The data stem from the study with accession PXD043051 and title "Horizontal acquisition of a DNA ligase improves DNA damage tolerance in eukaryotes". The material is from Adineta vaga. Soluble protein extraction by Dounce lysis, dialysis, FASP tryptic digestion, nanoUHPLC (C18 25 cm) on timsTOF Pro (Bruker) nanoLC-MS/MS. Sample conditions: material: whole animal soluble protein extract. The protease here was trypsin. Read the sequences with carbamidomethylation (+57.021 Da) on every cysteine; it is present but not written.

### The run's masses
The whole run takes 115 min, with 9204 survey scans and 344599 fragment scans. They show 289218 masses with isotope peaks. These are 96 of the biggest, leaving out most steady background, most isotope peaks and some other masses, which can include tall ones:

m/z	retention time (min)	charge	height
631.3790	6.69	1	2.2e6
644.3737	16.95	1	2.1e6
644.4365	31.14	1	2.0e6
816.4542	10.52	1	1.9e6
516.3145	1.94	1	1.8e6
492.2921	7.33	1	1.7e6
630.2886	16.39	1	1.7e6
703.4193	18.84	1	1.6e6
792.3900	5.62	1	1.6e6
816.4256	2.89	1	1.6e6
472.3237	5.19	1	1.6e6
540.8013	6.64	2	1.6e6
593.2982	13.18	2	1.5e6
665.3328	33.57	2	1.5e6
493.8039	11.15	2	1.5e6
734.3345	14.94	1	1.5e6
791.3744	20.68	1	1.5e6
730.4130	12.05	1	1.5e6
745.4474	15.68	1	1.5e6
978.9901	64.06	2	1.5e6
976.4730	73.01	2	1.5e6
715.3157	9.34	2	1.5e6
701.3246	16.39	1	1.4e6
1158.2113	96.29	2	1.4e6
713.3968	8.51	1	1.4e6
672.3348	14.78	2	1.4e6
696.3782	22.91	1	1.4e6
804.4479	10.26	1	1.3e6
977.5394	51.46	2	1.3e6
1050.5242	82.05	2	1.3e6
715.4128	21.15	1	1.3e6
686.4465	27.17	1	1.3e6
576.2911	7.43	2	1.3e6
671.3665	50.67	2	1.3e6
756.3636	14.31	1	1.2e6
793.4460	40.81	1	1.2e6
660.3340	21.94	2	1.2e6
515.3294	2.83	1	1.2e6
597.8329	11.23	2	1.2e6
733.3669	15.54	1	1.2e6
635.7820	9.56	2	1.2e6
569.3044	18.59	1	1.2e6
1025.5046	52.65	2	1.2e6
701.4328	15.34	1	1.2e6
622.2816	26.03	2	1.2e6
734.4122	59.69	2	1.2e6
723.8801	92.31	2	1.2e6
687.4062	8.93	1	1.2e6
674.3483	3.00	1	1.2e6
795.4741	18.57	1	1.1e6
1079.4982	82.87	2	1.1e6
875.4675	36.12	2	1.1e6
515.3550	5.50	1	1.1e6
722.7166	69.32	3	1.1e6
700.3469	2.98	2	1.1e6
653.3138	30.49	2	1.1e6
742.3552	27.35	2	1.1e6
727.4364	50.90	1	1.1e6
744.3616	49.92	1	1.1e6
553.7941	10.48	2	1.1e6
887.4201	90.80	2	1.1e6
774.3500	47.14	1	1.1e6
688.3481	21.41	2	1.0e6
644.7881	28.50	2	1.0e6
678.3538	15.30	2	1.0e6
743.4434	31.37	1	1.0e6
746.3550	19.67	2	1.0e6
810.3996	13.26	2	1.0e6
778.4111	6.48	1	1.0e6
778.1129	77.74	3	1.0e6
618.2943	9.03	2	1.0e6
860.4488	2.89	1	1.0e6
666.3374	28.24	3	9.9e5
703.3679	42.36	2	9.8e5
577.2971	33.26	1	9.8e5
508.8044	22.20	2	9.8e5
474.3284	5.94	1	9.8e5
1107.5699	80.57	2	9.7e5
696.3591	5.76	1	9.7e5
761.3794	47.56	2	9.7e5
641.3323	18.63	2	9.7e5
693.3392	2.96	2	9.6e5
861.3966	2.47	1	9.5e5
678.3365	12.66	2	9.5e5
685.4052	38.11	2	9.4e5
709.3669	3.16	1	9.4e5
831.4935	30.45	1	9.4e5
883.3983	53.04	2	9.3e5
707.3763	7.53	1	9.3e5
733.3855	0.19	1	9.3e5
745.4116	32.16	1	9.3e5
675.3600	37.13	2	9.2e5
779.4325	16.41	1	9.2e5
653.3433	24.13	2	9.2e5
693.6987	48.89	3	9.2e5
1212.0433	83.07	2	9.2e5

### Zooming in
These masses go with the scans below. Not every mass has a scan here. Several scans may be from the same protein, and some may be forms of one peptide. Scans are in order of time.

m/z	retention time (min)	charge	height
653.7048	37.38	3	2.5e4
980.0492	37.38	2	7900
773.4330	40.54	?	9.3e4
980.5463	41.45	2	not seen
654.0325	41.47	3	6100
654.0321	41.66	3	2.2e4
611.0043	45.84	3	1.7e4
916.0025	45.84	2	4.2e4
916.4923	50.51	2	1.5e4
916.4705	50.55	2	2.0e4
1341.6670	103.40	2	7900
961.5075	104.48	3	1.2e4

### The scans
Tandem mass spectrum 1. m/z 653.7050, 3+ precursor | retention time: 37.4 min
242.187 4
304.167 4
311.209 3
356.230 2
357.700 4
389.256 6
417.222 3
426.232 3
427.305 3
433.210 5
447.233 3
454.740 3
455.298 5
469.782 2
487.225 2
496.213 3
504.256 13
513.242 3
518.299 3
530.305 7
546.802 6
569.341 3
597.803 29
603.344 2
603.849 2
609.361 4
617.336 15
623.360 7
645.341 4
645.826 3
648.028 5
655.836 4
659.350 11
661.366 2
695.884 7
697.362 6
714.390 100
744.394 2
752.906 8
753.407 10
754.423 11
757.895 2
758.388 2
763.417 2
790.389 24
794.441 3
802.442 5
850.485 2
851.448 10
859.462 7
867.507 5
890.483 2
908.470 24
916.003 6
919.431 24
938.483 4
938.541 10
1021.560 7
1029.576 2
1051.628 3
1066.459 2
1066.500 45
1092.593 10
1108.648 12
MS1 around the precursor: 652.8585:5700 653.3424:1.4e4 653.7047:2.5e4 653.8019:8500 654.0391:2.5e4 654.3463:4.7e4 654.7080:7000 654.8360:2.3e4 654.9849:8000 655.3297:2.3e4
Labelled peaks: 242.19 = b2, 356.23 = b3, 357.70 = y8²⁺, 417.22 = y9-H2O²⁺, 426.23 = y9²⁺, 427.31 = a4, 447.23 = y5, 454.74 = y10²⁺, 455.30 = b4, 469.78 = b10²⁺, 487.23 = y6-NH3, 504.26 = y6, 546.80 = y12²⁺, 569.34 = b5, 603.34 = y13²⁺, 603.85 = y13²⁺ 13C, 617.34 = y7, 623.36 = b13²⁺, 648.03 = precursor-NH3³⁺, 695.88 = y16²⁺, 697.36 = y8-NH3, 714.39 = y8, 744.39 = y17-NH3²⁺, 752.91 = y17²⁺, 753.41 = y17²⁺ 13C, 754.42 = b8, 802.44 = y18²⁺, 850.49 = b9-NH3, 851.45 = y9, 859.46 = y19²⁺, 867.51 = b9, 908.47 = y10, 916.00 = y20²⁺, 938.54 = b10, 1021.56 = y11, 1051.63 = b11, 1092.59 = y12, 1108.65 = b12
Candidates: {"KLNVNGGAIALGHPLGGSGAR": "99%"}
Source protein: Acetyl-CoA acetyltransferase (VCS650_LOCUS18455, A0A814LZG6, Adineta steineri)

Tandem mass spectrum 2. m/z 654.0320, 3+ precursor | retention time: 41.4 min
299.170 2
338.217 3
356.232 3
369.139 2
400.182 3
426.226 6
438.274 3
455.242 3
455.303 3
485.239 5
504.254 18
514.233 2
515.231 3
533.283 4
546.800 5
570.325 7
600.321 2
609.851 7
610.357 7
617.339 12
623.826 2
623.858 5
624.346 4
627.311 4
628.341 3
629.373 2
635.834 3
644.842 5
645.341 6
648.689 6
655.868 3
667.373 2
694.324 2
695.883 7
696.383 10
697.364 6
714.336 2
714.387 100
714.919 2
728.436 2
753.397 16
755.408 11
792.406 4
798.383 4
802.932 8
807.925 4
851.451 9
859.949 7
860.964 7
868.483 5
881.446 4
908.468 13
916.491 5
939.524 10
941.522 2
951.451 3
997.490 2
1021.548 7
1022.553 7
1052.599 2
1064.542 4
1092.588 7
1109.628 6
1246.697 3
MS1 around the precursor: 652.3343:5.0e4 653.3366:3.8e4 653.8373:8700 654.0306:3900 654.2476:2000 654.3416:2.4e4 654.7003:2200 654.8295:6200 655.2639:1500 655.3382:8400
Against scan 1, this peptide measures about 0.98 Da heavier. The peaks in common include scan 1's y8, y9, y9²⁺, y10, y11, y12, y12²⁺ and y16²⁺. Shifted by that mass: that scan's b5 to 570.33, b8 to 755.41, b9 to 868.48, b10 to 939.52, b11 to 1052.60.
Labelled peaks: 299.17 = int(GGAI), 338.22 = b3-H2O, 356.23 = b3, 426.23 = y9²⁺, 438.27 = b4-NH3, 455.30 = b4, 504.25 = y6, 546.80 = y12²⁺, 570.33 = b5, 600.32 = y7-NH3, 617.34 = y7, 623.86 = b13²⁺, 667.37 = y15²⁺, 695.88 = y16²⁺, 696.38 = y8-H2O, 697.36 = y8-NH3, 714.39 = y8, 753.40 = y17²⁺, 755.41 = b8, 802.93 = y18²⁺, 851.45 = y9, 859.95 = y19²⁺, 868.48 = b9, 908.47 = y10, 916.49 = y20²⁺, 939.52 = b10, 1021.55 = y11, 1022.55 = y11 13C, 1052.60 = b11, 1092.59 = y12, 1109.63 = b12, 1246.70 = b13
Candidates: {"KLNVN[+0.9840]GGAIALGHPLGGSGAR": "99%"}
Source protein: Acetyl-CoA acetyltransferase (VCS650_LOCUS18455, A0A814LZG6, Adineta steineri)

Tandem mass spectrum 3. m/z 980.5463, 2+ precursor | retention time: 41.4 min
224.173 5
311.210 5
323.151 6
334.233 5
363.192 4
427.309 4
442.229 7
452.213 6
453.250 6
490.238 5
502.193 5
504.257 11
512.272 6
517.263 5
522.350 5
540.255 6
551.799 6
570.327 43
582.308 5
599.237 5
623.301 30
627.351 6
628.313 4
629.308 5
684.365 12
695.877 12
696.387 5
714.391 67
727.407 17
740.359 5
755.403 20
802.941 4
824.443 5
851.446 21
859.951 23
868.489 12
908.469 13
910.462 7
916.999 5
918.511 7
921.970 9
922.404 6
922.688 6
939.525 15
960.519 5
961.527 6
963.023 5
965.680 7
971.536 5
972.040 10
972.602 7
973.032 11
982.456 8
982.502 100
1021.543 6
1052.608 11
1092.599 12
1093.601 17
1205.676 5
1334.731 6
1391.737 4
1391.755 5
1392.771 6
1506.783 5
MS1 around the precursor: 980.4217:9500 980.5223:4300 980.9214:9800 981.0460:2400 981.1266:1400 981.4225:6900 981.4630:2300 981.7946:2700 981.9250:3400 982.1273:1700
Same neutral mass as scan 2, in a different charge state and at about the same time. Recurring here: scan 2's y8, y9, y10, y11, y12, y16²⁺, y18²⁺ and y19²⁺.
Labelled peaks: 224.17 = b2-H2O, 442.23 = int(LNVN[+0.9840]), 504.26 = y6, 570.33 = b5, 627.35 = b6, 684.37 = b7, 695.88 = y16²⁺, 696.39 = y8-H2O, 714.39 = y8, 727.41 = a8, 755.40 = b8, 802.94 = y18²⁺, 851.45 = y9, 859.95 = y19²⁺, 868.49 = b9, 908.47 = y10, 939.53 = b10, 971.54 = precursor-H2O²⁺, 972.04 = precursor-NH3²⁺, 1021.54 = y11, 1052.61 = b11, 1092.60 = y12, 1205.68 = y13
Candidates: {"KLNVN[+0.9840]GGAIALGHPLGGSGAR": "90%"}
Source protein: Acetyl-CoA acetyltransferase (VCS650_LOCUS18455, A0A814LZG6, Adineta steineri)

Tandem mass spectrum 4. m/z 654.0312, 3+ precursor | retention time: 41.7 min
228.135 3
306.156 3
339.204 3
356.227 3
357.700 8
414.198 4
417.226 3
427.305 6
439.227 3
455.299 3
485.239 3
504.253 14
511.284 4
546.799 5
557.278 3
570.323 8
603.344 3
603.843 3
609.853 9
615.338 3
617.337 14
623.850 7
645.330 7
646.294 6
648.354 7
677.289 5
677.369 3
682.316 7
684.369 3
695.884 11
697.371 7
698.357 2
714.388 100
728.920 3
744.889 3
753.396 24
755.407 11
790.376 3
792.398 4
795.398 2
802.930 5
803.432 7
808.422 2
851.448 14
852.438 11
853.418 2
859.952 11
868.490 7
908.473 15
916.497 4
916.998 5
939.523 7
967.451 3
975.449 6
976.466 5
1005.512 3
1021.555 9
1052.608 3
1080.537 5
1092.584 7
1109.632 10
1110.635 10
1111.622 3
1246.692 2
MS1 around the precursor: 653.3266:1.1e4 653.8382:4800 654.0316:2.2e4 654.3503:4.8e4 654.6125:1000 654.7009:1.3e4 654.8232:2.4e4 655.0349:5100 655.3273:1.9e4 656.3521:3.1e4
The same precursor as scan 2 and at about the same time. The peaks in common include scan 2's y11, y12, y12²⁺, y16²⁺, y17²⁺, y18²⁺, y19²⁺ and y20²⁺.
Labelled peaks: 228.14 = int(LN), 339.20 = b3-NH3, 356.23 = b3, 357.70 = y8²⁺, 417.23 = y9-H2O²⁺, 427.31 = a4, 455.30 = b4, 504.25 = y6, 511.28 = y11²⁺, 546.80 = y12²⁺, 570.32 = b5, 603.34 = y13²⁺, 603.84 = y13²⁺ 13C, 615.34 = b13-NH3²⁺, 617.34 = y7, 623.85 = b13²⁺, 648.35 = precursor-NH3³⁺, 684.37 = b7, 695.88 = y16²⁺, 697.37 = y8-NH3, 714.39 = y8, 728.92 = b15²⁺, 744.89 = y17-NH3²⁺, 753.40 = y17²⁺, 755.41 = b8, 802.93 = y18²⁺, 803.43 = y18²⁺ 13C, 851.45 = y9, 859.95 = y19²⁺, 868.49 = b9, 908.47 = y10, 916.50 = y20²⁺, 917.00 = y20²⁺ 13C, 939.52 = b10, 1021.56 = y11, 1052.61 = b11, 1092.58 = y12, 1109.63 = b12, 1110.64 = b12 13C, 1246.69 = b13
Candidates: {"KLNVN[+0.9840]GGAIALGHPLGGSGAR": "99%"}
Source protein: Acetyl-CoA acetyltransferase (VCS650_LOCUS18455, A0A814LZG6, Adineta steineri)

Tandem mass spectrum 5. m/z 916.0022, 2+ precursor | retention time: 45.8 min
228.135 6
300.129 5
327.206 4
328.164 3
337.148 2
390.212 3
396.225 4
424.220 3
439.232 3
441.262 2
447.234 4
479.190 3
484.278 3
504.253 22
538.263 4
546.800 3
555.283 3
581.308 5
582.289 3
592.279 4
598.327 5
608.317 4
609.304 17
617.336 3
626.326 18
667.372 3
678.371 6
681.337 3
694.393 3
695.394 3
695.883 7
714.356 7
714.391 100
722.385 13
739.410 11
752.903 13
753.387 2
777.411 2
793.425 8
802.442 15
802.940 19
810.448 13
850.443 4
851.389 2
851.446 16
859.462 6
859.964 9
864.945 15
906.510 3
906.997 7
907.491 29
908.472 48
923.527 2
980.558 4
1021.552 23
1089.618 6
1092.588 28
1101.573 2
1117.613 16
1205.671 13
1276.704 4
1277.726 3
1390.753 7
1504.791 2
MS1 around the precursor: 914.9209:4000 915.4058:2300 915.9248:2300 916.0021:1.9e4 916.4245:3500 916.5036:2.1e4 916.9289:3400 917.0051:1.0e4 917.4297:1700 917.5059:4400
Relative to scan 1, this peptide measures about 128.10 Da lighter. Shared peaks include scan 1's y10, y11, y12, y12²⁺, y16²⁺, y17²⁺, y18²⁺ and y19²⁺. Shifted by that mass: scan 1's b8 to 626.33 (b7 here), b9 to 739.41 (b8 here), b10 to 810.45 (b9 here), b11 to 923.53 (b10 here), b12 to 980.56 (b11 here).
Labelled peaks: 228.14 = b2, 300.13 = int(NGGA), 327.21 = b3, 328.16 = int(NVN), 390.21 = y4, 424.22 = b4-NH3, 447.23 = y5, 504.25 = y6, 538.26 = b6-NH3, 546.80 = y12²⁺, 555.28 = b6, 598.33 = a7, 608.32 = b7-H2O, 609.30 = b7-NH3, 617.34 = y7, 626.33 = b7, 667.37 = y15²⁺, 695.88 = y16²⁺, 714.39 = y8, 722.39 = b8-NH3, 739.41 = b8, 752.90 = y17²⁺, 793.43 = b18²⁺, 802.44 = y18²⁺, 802.94 = y18²⁺ 13C, 810.45 = b9, 850.44 = y19-H2O²⁺, 851.45 = y9, 859.46 = y19²⁺, 859.96 = y19²⁺ 13C, 906.51 = b10-NH3, 907.00 = precursor-H2O²⁺, 907.49 = precursor-NH3²⁺, 908.47 = y10, 923.53 = b10, 980.56 = b11, 1021.55 = y11, 1089.62 = a12, 1092.59 = y12, 1117.61 = b12, 1205.67 = y13, 1276.70 = y14, 1390.75 = y16, 1504.79 = y17
Candidates: {"LNVNGGAIALGHPLGGSGAR": "99%"}
Source protein: Acetyl-CoA acetyltransferase (VCS650_LOCUS18455, A0A814LZG6, Adineta steineri)

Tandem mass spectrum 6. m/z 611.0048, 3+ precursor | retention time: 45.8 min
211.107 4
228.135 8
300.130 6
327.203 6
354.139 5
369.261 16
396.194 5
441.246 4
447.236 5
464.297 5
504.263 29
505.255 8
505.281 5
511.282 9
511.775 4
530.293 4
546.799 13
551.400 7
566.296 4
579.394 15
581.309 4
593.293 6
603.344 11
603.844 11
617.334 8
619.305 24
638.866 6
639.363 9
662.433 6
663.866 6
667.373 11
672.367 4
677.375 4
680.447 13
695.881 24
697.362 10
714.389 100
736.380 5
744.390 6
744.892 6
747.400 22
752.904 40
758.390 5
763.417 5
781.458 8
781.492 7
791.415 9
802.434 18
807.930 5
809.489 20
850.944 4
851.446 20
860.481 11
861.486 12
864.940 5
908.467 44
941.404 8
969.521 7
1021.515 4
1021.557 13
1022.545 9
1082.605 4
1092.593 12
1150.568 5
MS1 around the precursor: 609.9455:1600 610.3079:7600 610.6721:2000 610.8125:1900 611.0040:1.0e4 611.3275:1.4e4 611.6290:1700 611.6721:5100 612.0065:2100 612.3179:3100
Same neutral mass as scan 5, at another charge and at about the same time. Recurring here: that scan's y10, y11, y12, y12²⁺, y15²⁺, y16²⁺, y17²⁺ and y18²⁺.
Labelled peaks: 211.11 = b2-NH3, 228.14 = b2, 300.13 = int(NGGA), 327.20 = b3, 441.25 = b4, 447.24 = y5, 511.28 = y11²⁺, 546.80 = y12²⁺, 603.34 = y13²⁺, 603.84 = y13²⁺ 13C, 617.33 = y7, 638.87 = y14²⁺, 639.36 = y14²⁺ 13C, 667.37 = y15²⁺, 695.88 = y16²⁺, 697.36 = y8-NH3, 714.39 = y8, 744.39 = y17-NH3²⁺, 744.89 = y17-NH3²⁺ 13C, 752.90 = y17²⁺, 802.43 = y18²⁺, 850.94 = y19-NH3²⁺, 851.45 = y9, 908.47 = y10, 1021.56 = y11, 1092.59 = y12
Candidates: {"LNVNGGAIALGHPLGGSGAR": "99%"}
Source protein: Acetyl-CoA acetyltransferase (VCS650_LOCUS18455, A0A814LZG6, Adineta steineri)
Likely interfering peptide: RVLPLTECLKDTVER/3 at m/z 610.34, with 369.26 = b3, 619.31 = y5, 680.45 = b6, 747.40 = y6, 809.49 = b7, 860.48 = y7, 969.52 = b8, 1082.61 = b9

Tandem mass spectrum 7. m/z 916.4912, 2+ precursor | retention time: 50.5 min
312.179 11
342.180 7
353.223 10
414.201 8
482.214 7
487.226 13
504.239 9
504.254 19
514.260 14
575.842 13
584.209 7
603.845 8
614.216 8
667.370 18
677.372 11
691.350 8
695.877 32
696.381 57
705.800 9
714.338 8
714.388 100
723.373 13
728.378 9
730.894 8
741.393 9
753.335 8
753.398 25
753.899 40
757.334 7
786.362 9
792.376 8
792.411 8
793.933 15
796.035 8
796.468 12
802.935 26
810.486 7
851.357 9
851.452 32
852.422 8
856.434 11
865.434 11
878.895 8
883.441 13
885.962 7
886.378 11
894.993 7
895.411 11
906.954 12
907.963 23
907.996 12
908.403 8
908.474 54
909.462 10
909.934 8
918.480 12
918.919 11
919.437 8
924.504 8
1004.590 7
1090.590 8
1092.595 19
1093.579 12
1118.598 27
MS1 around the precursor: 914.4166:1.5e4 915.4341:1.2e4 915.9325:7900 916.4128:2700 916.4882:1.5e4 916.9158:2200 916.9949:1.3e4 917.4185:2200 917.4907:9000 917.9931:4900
Compared with scan 6, this peptide measures about 0.98 Da heavier. Shared peaks include scan 6's y8, y9, y10, y12, y15²⁺ and y16²⁺. Shifted by that mass, divided by the ion's charge: scan 6's y17²⁺ to 753.40, y18²⁺ to 802.94.
Labelled peaks: 487.23 = y6-NH3, 504.25 = y6, 667.37 = y15²⁺, 695.88 = y16²⁺, 696.38 = y8-H2O, 714.39 = y8, 723.37 = b8-NH3, 753.40 = y17²⁺, 753.90 = y17²⁺ 13C, 793.93 = b18²⁺, 802.94 = y18²⁺, 851.45 = y9, 908.47 = y10, 924.50 = b10, 1092.60 = y12, 1118.60 = b12
Candidates: {"LNVN[+0.9840]GGAIALGHPLGGSGAR": "95%"}
Source protein: Acetyl-CoA acetyltransferase (VCS650_LOCUS18455, A0A814LZG6, Adineta steineri)

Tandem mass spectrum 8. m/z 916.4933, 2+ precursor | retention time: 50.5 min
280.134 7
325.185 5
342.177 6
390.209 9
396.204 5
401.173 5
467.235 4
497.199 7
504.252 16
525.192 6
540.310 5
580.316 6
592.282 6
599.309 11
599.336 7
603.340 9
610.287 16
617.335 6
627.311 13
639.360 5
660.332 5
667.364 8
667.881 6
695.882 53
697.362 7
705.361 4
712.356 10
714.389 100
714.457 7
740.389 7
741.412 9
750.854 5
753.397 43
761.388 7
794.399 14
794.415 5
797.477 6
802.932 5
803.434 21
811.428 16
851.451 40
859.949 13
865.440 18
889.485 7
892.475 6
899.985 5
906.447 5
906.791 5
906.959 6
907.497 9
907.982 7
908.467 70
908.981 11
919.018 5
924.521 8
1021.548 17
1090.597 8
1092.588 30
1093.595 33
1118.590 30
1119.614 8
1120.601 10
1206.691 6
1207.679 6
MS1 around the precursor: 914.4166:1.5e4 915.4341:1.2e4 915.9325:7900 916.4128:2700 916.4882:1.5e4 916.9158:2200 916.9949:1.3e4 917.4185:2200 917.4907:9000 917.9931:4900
The same precursor as scan 7 and at about the same time. Recurring here: scan 7's y8, y9, y10, y12, y15²⁺, y16²⁺, y17²⁺ and y18²⁺.
Labelled peaks: 325.19 = int(PLGG), 390.21 = y4, 504.25 = y6, 603.34 = y13²⁺, 610.29 = b7-NH3, 617.34 = y7, 627.31 = b7, 667.36 = y15²⁺, 695.88 = y16²⁺, 697.36 = y8-NH3, 714.39 = y8, 740.39 = b8, 753.40 = y17²⁺, 794.40 = b9-NH3, 794.42 = y18-NH3²⁺, 802.93 = y18²⁺, 811.43 = b9, 851.45 = y9, 859.95 = y19²⁺, 907.50 = precursor-H2O²⁺, 907.98 = precursor-NH3²⁺, 908.47 = y10, 924.52 = b10, 1021.55 = y11, 1090.60 = a12, 1092.59 = y12, 1093.60 = y12 13C, 1118.59 = b12
Candidates: {"LNVN[+0.9840]GGAIALGHPLGGSGAR": "99%"}
Source protein: Acetyl-CoA acetyltransferase (VCS650_LOCUS18455, A0A814LZG6, Adineta steineri)

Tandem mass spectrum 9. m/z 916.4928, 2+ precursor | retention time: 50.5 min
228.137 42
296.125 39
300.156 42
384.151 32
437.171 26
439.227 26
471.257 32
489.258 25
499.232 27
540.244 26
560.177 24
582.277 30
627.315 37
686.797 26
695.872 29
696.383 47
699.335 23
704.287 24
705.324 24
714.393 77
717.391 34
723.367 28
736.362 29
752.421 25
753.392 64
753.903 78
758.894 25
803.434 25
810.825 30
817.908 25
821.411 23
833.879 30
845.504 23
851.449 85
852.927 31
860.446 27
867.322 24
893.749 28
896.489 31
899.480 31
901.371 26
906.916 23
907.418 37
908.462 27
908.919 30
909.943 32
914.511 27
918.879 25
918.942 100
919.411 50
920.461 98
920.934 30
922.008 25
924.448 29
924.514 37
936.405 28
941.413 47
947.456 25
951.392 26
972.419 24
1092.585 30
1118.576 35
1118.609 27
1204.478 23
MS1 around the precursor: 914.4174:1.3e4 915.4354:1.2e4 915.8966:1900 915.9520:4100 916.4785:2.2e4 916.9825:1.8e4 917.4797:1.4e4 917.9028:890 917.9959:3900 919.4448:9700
The same precursor as scan 8 and at about the same time. Recurring here: that scan's b10, b12, y8, y9, y10, y12, y16²⁺ and y17²⁺.
Labelled peaks: 228.14 = b2, 627.32 = b7, 695.87 = y16²⁺, 696.38 = y8-H2O, 714.39 = y8, 723.37 = b8-NH3, 753.39 = y17²⁺, 851.45 = y9, 908.46 = y10, 924.51 = b10, 1092.59 = y12, 1118.61 = b12
Candidates: {"LNVN[+0.9840]GGAIALGHPLGGSGAR": "80%"}
Source protein: Acetyl-CoA acetyltransferase (VCS650_LOCUS18455, A0A814LZG6, Adineta steineri), if the peptide is right

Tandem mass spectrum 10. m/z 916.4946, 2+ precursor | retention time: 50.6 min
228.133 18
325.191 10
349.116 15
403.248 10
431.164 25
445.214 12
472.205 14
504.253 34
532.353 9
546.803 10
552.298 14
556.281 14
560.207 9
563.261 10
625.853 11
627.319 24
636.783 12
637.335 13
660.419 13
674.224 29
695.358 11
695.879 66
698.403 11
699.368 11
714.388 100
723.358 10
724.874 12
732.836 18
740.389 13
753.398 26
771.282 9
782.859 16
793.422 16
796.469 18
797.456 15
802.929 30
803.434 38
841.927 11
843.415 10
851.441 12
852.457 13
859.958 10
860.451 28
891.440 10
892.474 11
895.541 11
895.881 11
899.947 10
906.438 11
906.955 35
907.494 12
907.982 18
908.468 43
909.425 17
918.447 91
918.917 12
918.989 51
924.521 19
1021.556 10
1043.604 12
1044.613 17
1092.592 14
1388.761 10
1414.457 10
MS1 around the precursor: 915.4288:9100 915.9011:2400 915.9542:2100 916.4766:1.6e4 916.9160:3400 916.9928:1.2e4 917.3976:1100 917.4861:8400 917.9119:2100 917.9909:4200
The same precursor as scan 8 and at about the same time. Shared peaks include scan 8's y9, y10, y11, y12, y16²⁺, y17²⁺, y18²⁺ and y19²⁺.
Labelled peaks: 228.13 = b2, 504.25 = y6, 546.80 = y12²⁺, 556.28 = b6, 627.32 = b7, 695.88 = y16²⁺, 714.39 = y8, 723.36 = b8-NH3, 740.39 = b8, 753.40 = y17²⁺, 793.42 = b9-H2O, 802.93 = y18²⁺, 803.43 = y18²⁺ 13C, 851.44 = y9, 859.96 = y19²⁺, 891.44 = y10-NH3, 907.49 = precursor-H2O²⁺, 907.98 = precursor-NH3²⁺, 908.47 = y10, 924.52 = b10, 1021.56 = y11, 1092.59 = y12
Candidates: {"LNVN[+0.9840]GGAIALGHPLGGSGAR": "99%"}
Source protein: Acetyl-CoA acetyltransferase (VCS650_LOCUS18455, A0A814LZG6, Adineta steineri)

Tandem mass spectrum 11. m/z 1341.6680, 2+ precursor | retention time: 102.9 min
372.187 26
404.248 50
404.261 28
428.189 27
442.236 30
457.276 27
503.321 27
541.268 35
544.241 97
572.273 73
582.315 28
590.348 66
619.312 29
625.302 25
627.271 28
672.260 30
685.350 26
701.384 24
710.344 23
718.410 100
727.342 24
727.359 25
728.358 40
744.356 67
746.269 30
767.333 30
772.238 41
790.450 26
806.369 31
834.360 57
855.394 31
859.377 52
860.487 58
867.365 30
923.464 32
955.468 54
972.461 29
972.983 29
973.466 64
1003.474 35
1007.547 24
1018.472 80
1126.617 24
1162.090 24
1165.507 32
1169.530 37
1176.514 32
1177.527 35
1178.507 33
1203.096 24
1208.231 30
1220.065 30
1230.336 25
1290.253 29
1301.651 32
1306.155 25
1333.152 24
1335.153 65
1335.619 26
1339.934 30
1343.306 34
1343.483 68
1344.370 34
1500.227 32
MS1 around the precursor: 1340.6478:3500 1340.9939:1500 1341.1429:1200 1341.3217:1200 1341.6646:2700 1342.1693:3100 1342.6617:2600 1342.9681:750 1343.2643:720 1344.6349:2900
Labelled peaks: 404.25 = y4, 503.32 = y5, 544.24 = b4, 590.35 = y6, 627.27 = b5-H2O, 701.38 = y7-NH3, 718.41 = y7, 744.36 = b6, 859.38 = b7, 860.49 = y9, 972.46 = b8, 1007.55 = y10, 1333.15 = precursor-NH3²⁺
Candidates: {"WDIETVDLFELNEAFAAQSVAVSK": "90%"}
Source protein: Acetyl-CoA acetyltransferase (VCS650_LOCUS18455, A0A814LZG6, Adineta steineri)

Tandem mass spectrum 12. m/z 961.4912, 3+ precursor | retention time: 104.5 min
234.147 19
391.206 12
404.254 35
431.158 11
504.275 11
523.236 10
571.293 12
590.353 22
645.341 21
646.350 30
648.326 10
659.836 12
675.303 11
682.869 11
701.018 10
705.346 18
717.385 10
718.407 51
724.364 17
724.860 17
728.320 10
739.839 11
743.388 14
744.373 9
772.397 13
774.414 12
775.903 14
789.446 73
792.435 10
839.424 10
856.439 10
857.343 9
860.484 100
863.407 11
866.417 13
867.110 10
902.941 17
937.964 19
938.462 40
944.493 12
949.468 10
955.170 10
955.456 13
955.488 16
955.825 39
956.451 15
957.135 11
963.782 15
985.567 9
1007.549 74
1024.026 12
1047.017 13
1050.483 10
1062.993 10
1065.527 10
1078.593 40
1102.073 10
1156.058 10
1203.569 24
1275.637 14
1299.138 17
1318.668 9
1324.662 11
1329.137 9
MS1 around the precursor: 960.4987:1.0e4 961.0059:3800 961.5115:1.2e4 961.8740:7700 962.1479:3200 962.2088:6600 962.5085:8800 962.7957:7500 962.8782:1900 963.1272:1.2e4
Labelled peaks: 234.15 = y2, 404.25 = y4, 504.28 = y10²⁺, 590.35 = y6, 659.84 = b11²⁺, 718.41 = y7, 724.36 = b12²⁺, 724.86 = b12²⁺ 13C, 772.40 = b13-NH3²⁺, 789.45 = y8, 860.48 = y9, 937.96 = b16²⁺, 938.46 = b16²⁺ 13C, 955.17 = precursor-H2O³⁺, 955.49 = precursor-NH3³⁺, 955.83 = precursor-NH3³⁺ 13C, 1007.55 = y10, 1047.02 = b18²⁺, 1078.59 = y11, 1318.67 = b11, 1324.66 = b24²⁺
Candidates: {"AKWDIETVDLFELNEAFAAQSVAVSK isolated at M+1": "65%", "AKWDIETVDLFELN[+0.9840]EAFAAQSVAVSK": "25%"}
Deamidation and a 13C precursor both add about 1 Da.
Source protein: Acetyl-CoA acetyltransferase (VCS650_LOCUS18455, A0A814LZG6, Adineta steineri)

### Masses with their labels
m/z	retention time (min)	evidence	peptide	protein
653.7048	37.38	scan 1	KLNVNGGAIALGHPLGGSGAR	Acetyl-CoA acetyltransferase (A0A814LZG6)
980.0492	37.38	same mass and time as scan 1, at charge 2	KLNVNGGAIALGHPLGGSGAR	Acetyl-CoA acetyltransferase (A0A814LZG6)
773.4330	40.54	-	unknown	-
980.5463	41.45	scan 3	KLNVN[+0.9840]GGAIALGHPLGGSGAR	Acetyl-CoA acetyltransferase (A0A814LZG6)
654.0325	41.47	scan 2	KLNVN[+0.9840]GGAIALGHPLGGSGAR	Acetyl-CoA acetyltransferase (A0A814LZG6)
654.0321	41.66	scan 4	KLNVN[+0.9840]GGAIALGHPLGGSGAR	Acetyl-CoA acetyltransferase (A0A814LZG6)
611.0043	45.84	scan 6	LNVNGGAIALGHPLGGSGAR	Acetyl-CoA acetyltransferase (A0A814LZG6)
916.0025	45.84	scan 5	LNVNGGAIALGHPLGGSGAR	Acetyl-CoA acetyltransferase (A0A814LZG6)
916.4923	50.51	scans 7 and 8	LNVN[+0.9840]GGAIALGHPLGGSGAR	Acetyl-CoA acetyltransferase (A0A814LZG6)
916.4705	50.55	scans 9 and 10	LNVN[+0.9840]GGAIALGHPLGGSGAR	Acetyl-CoA acetyltransferase (A0A814LZG6)
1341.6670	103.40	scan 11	WDIETVDLFELNEAFAAQSVAVSK	Acetyl-CoA acetyltransferase (A0A814LZG6)
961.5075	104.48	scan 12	AKWDIETVDLFELNEAFAAQSVAVSK isolated at M+1 (uncertain)	Acetyl-CoA acetyltransferase (A0A814LZG6)

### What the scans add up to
- Scans 1, 2, 3, 4, 5, 6, 7, 8, 10, 11 and 12: 4 peptides of Acetyl-CoA acetyltransferase (VCS650_LOCUS18455, A0A814LZG6, Adineta steineri). These scans cover residues 559-584 and 640-660 of its 696 residues. Scan 9 may belong here too.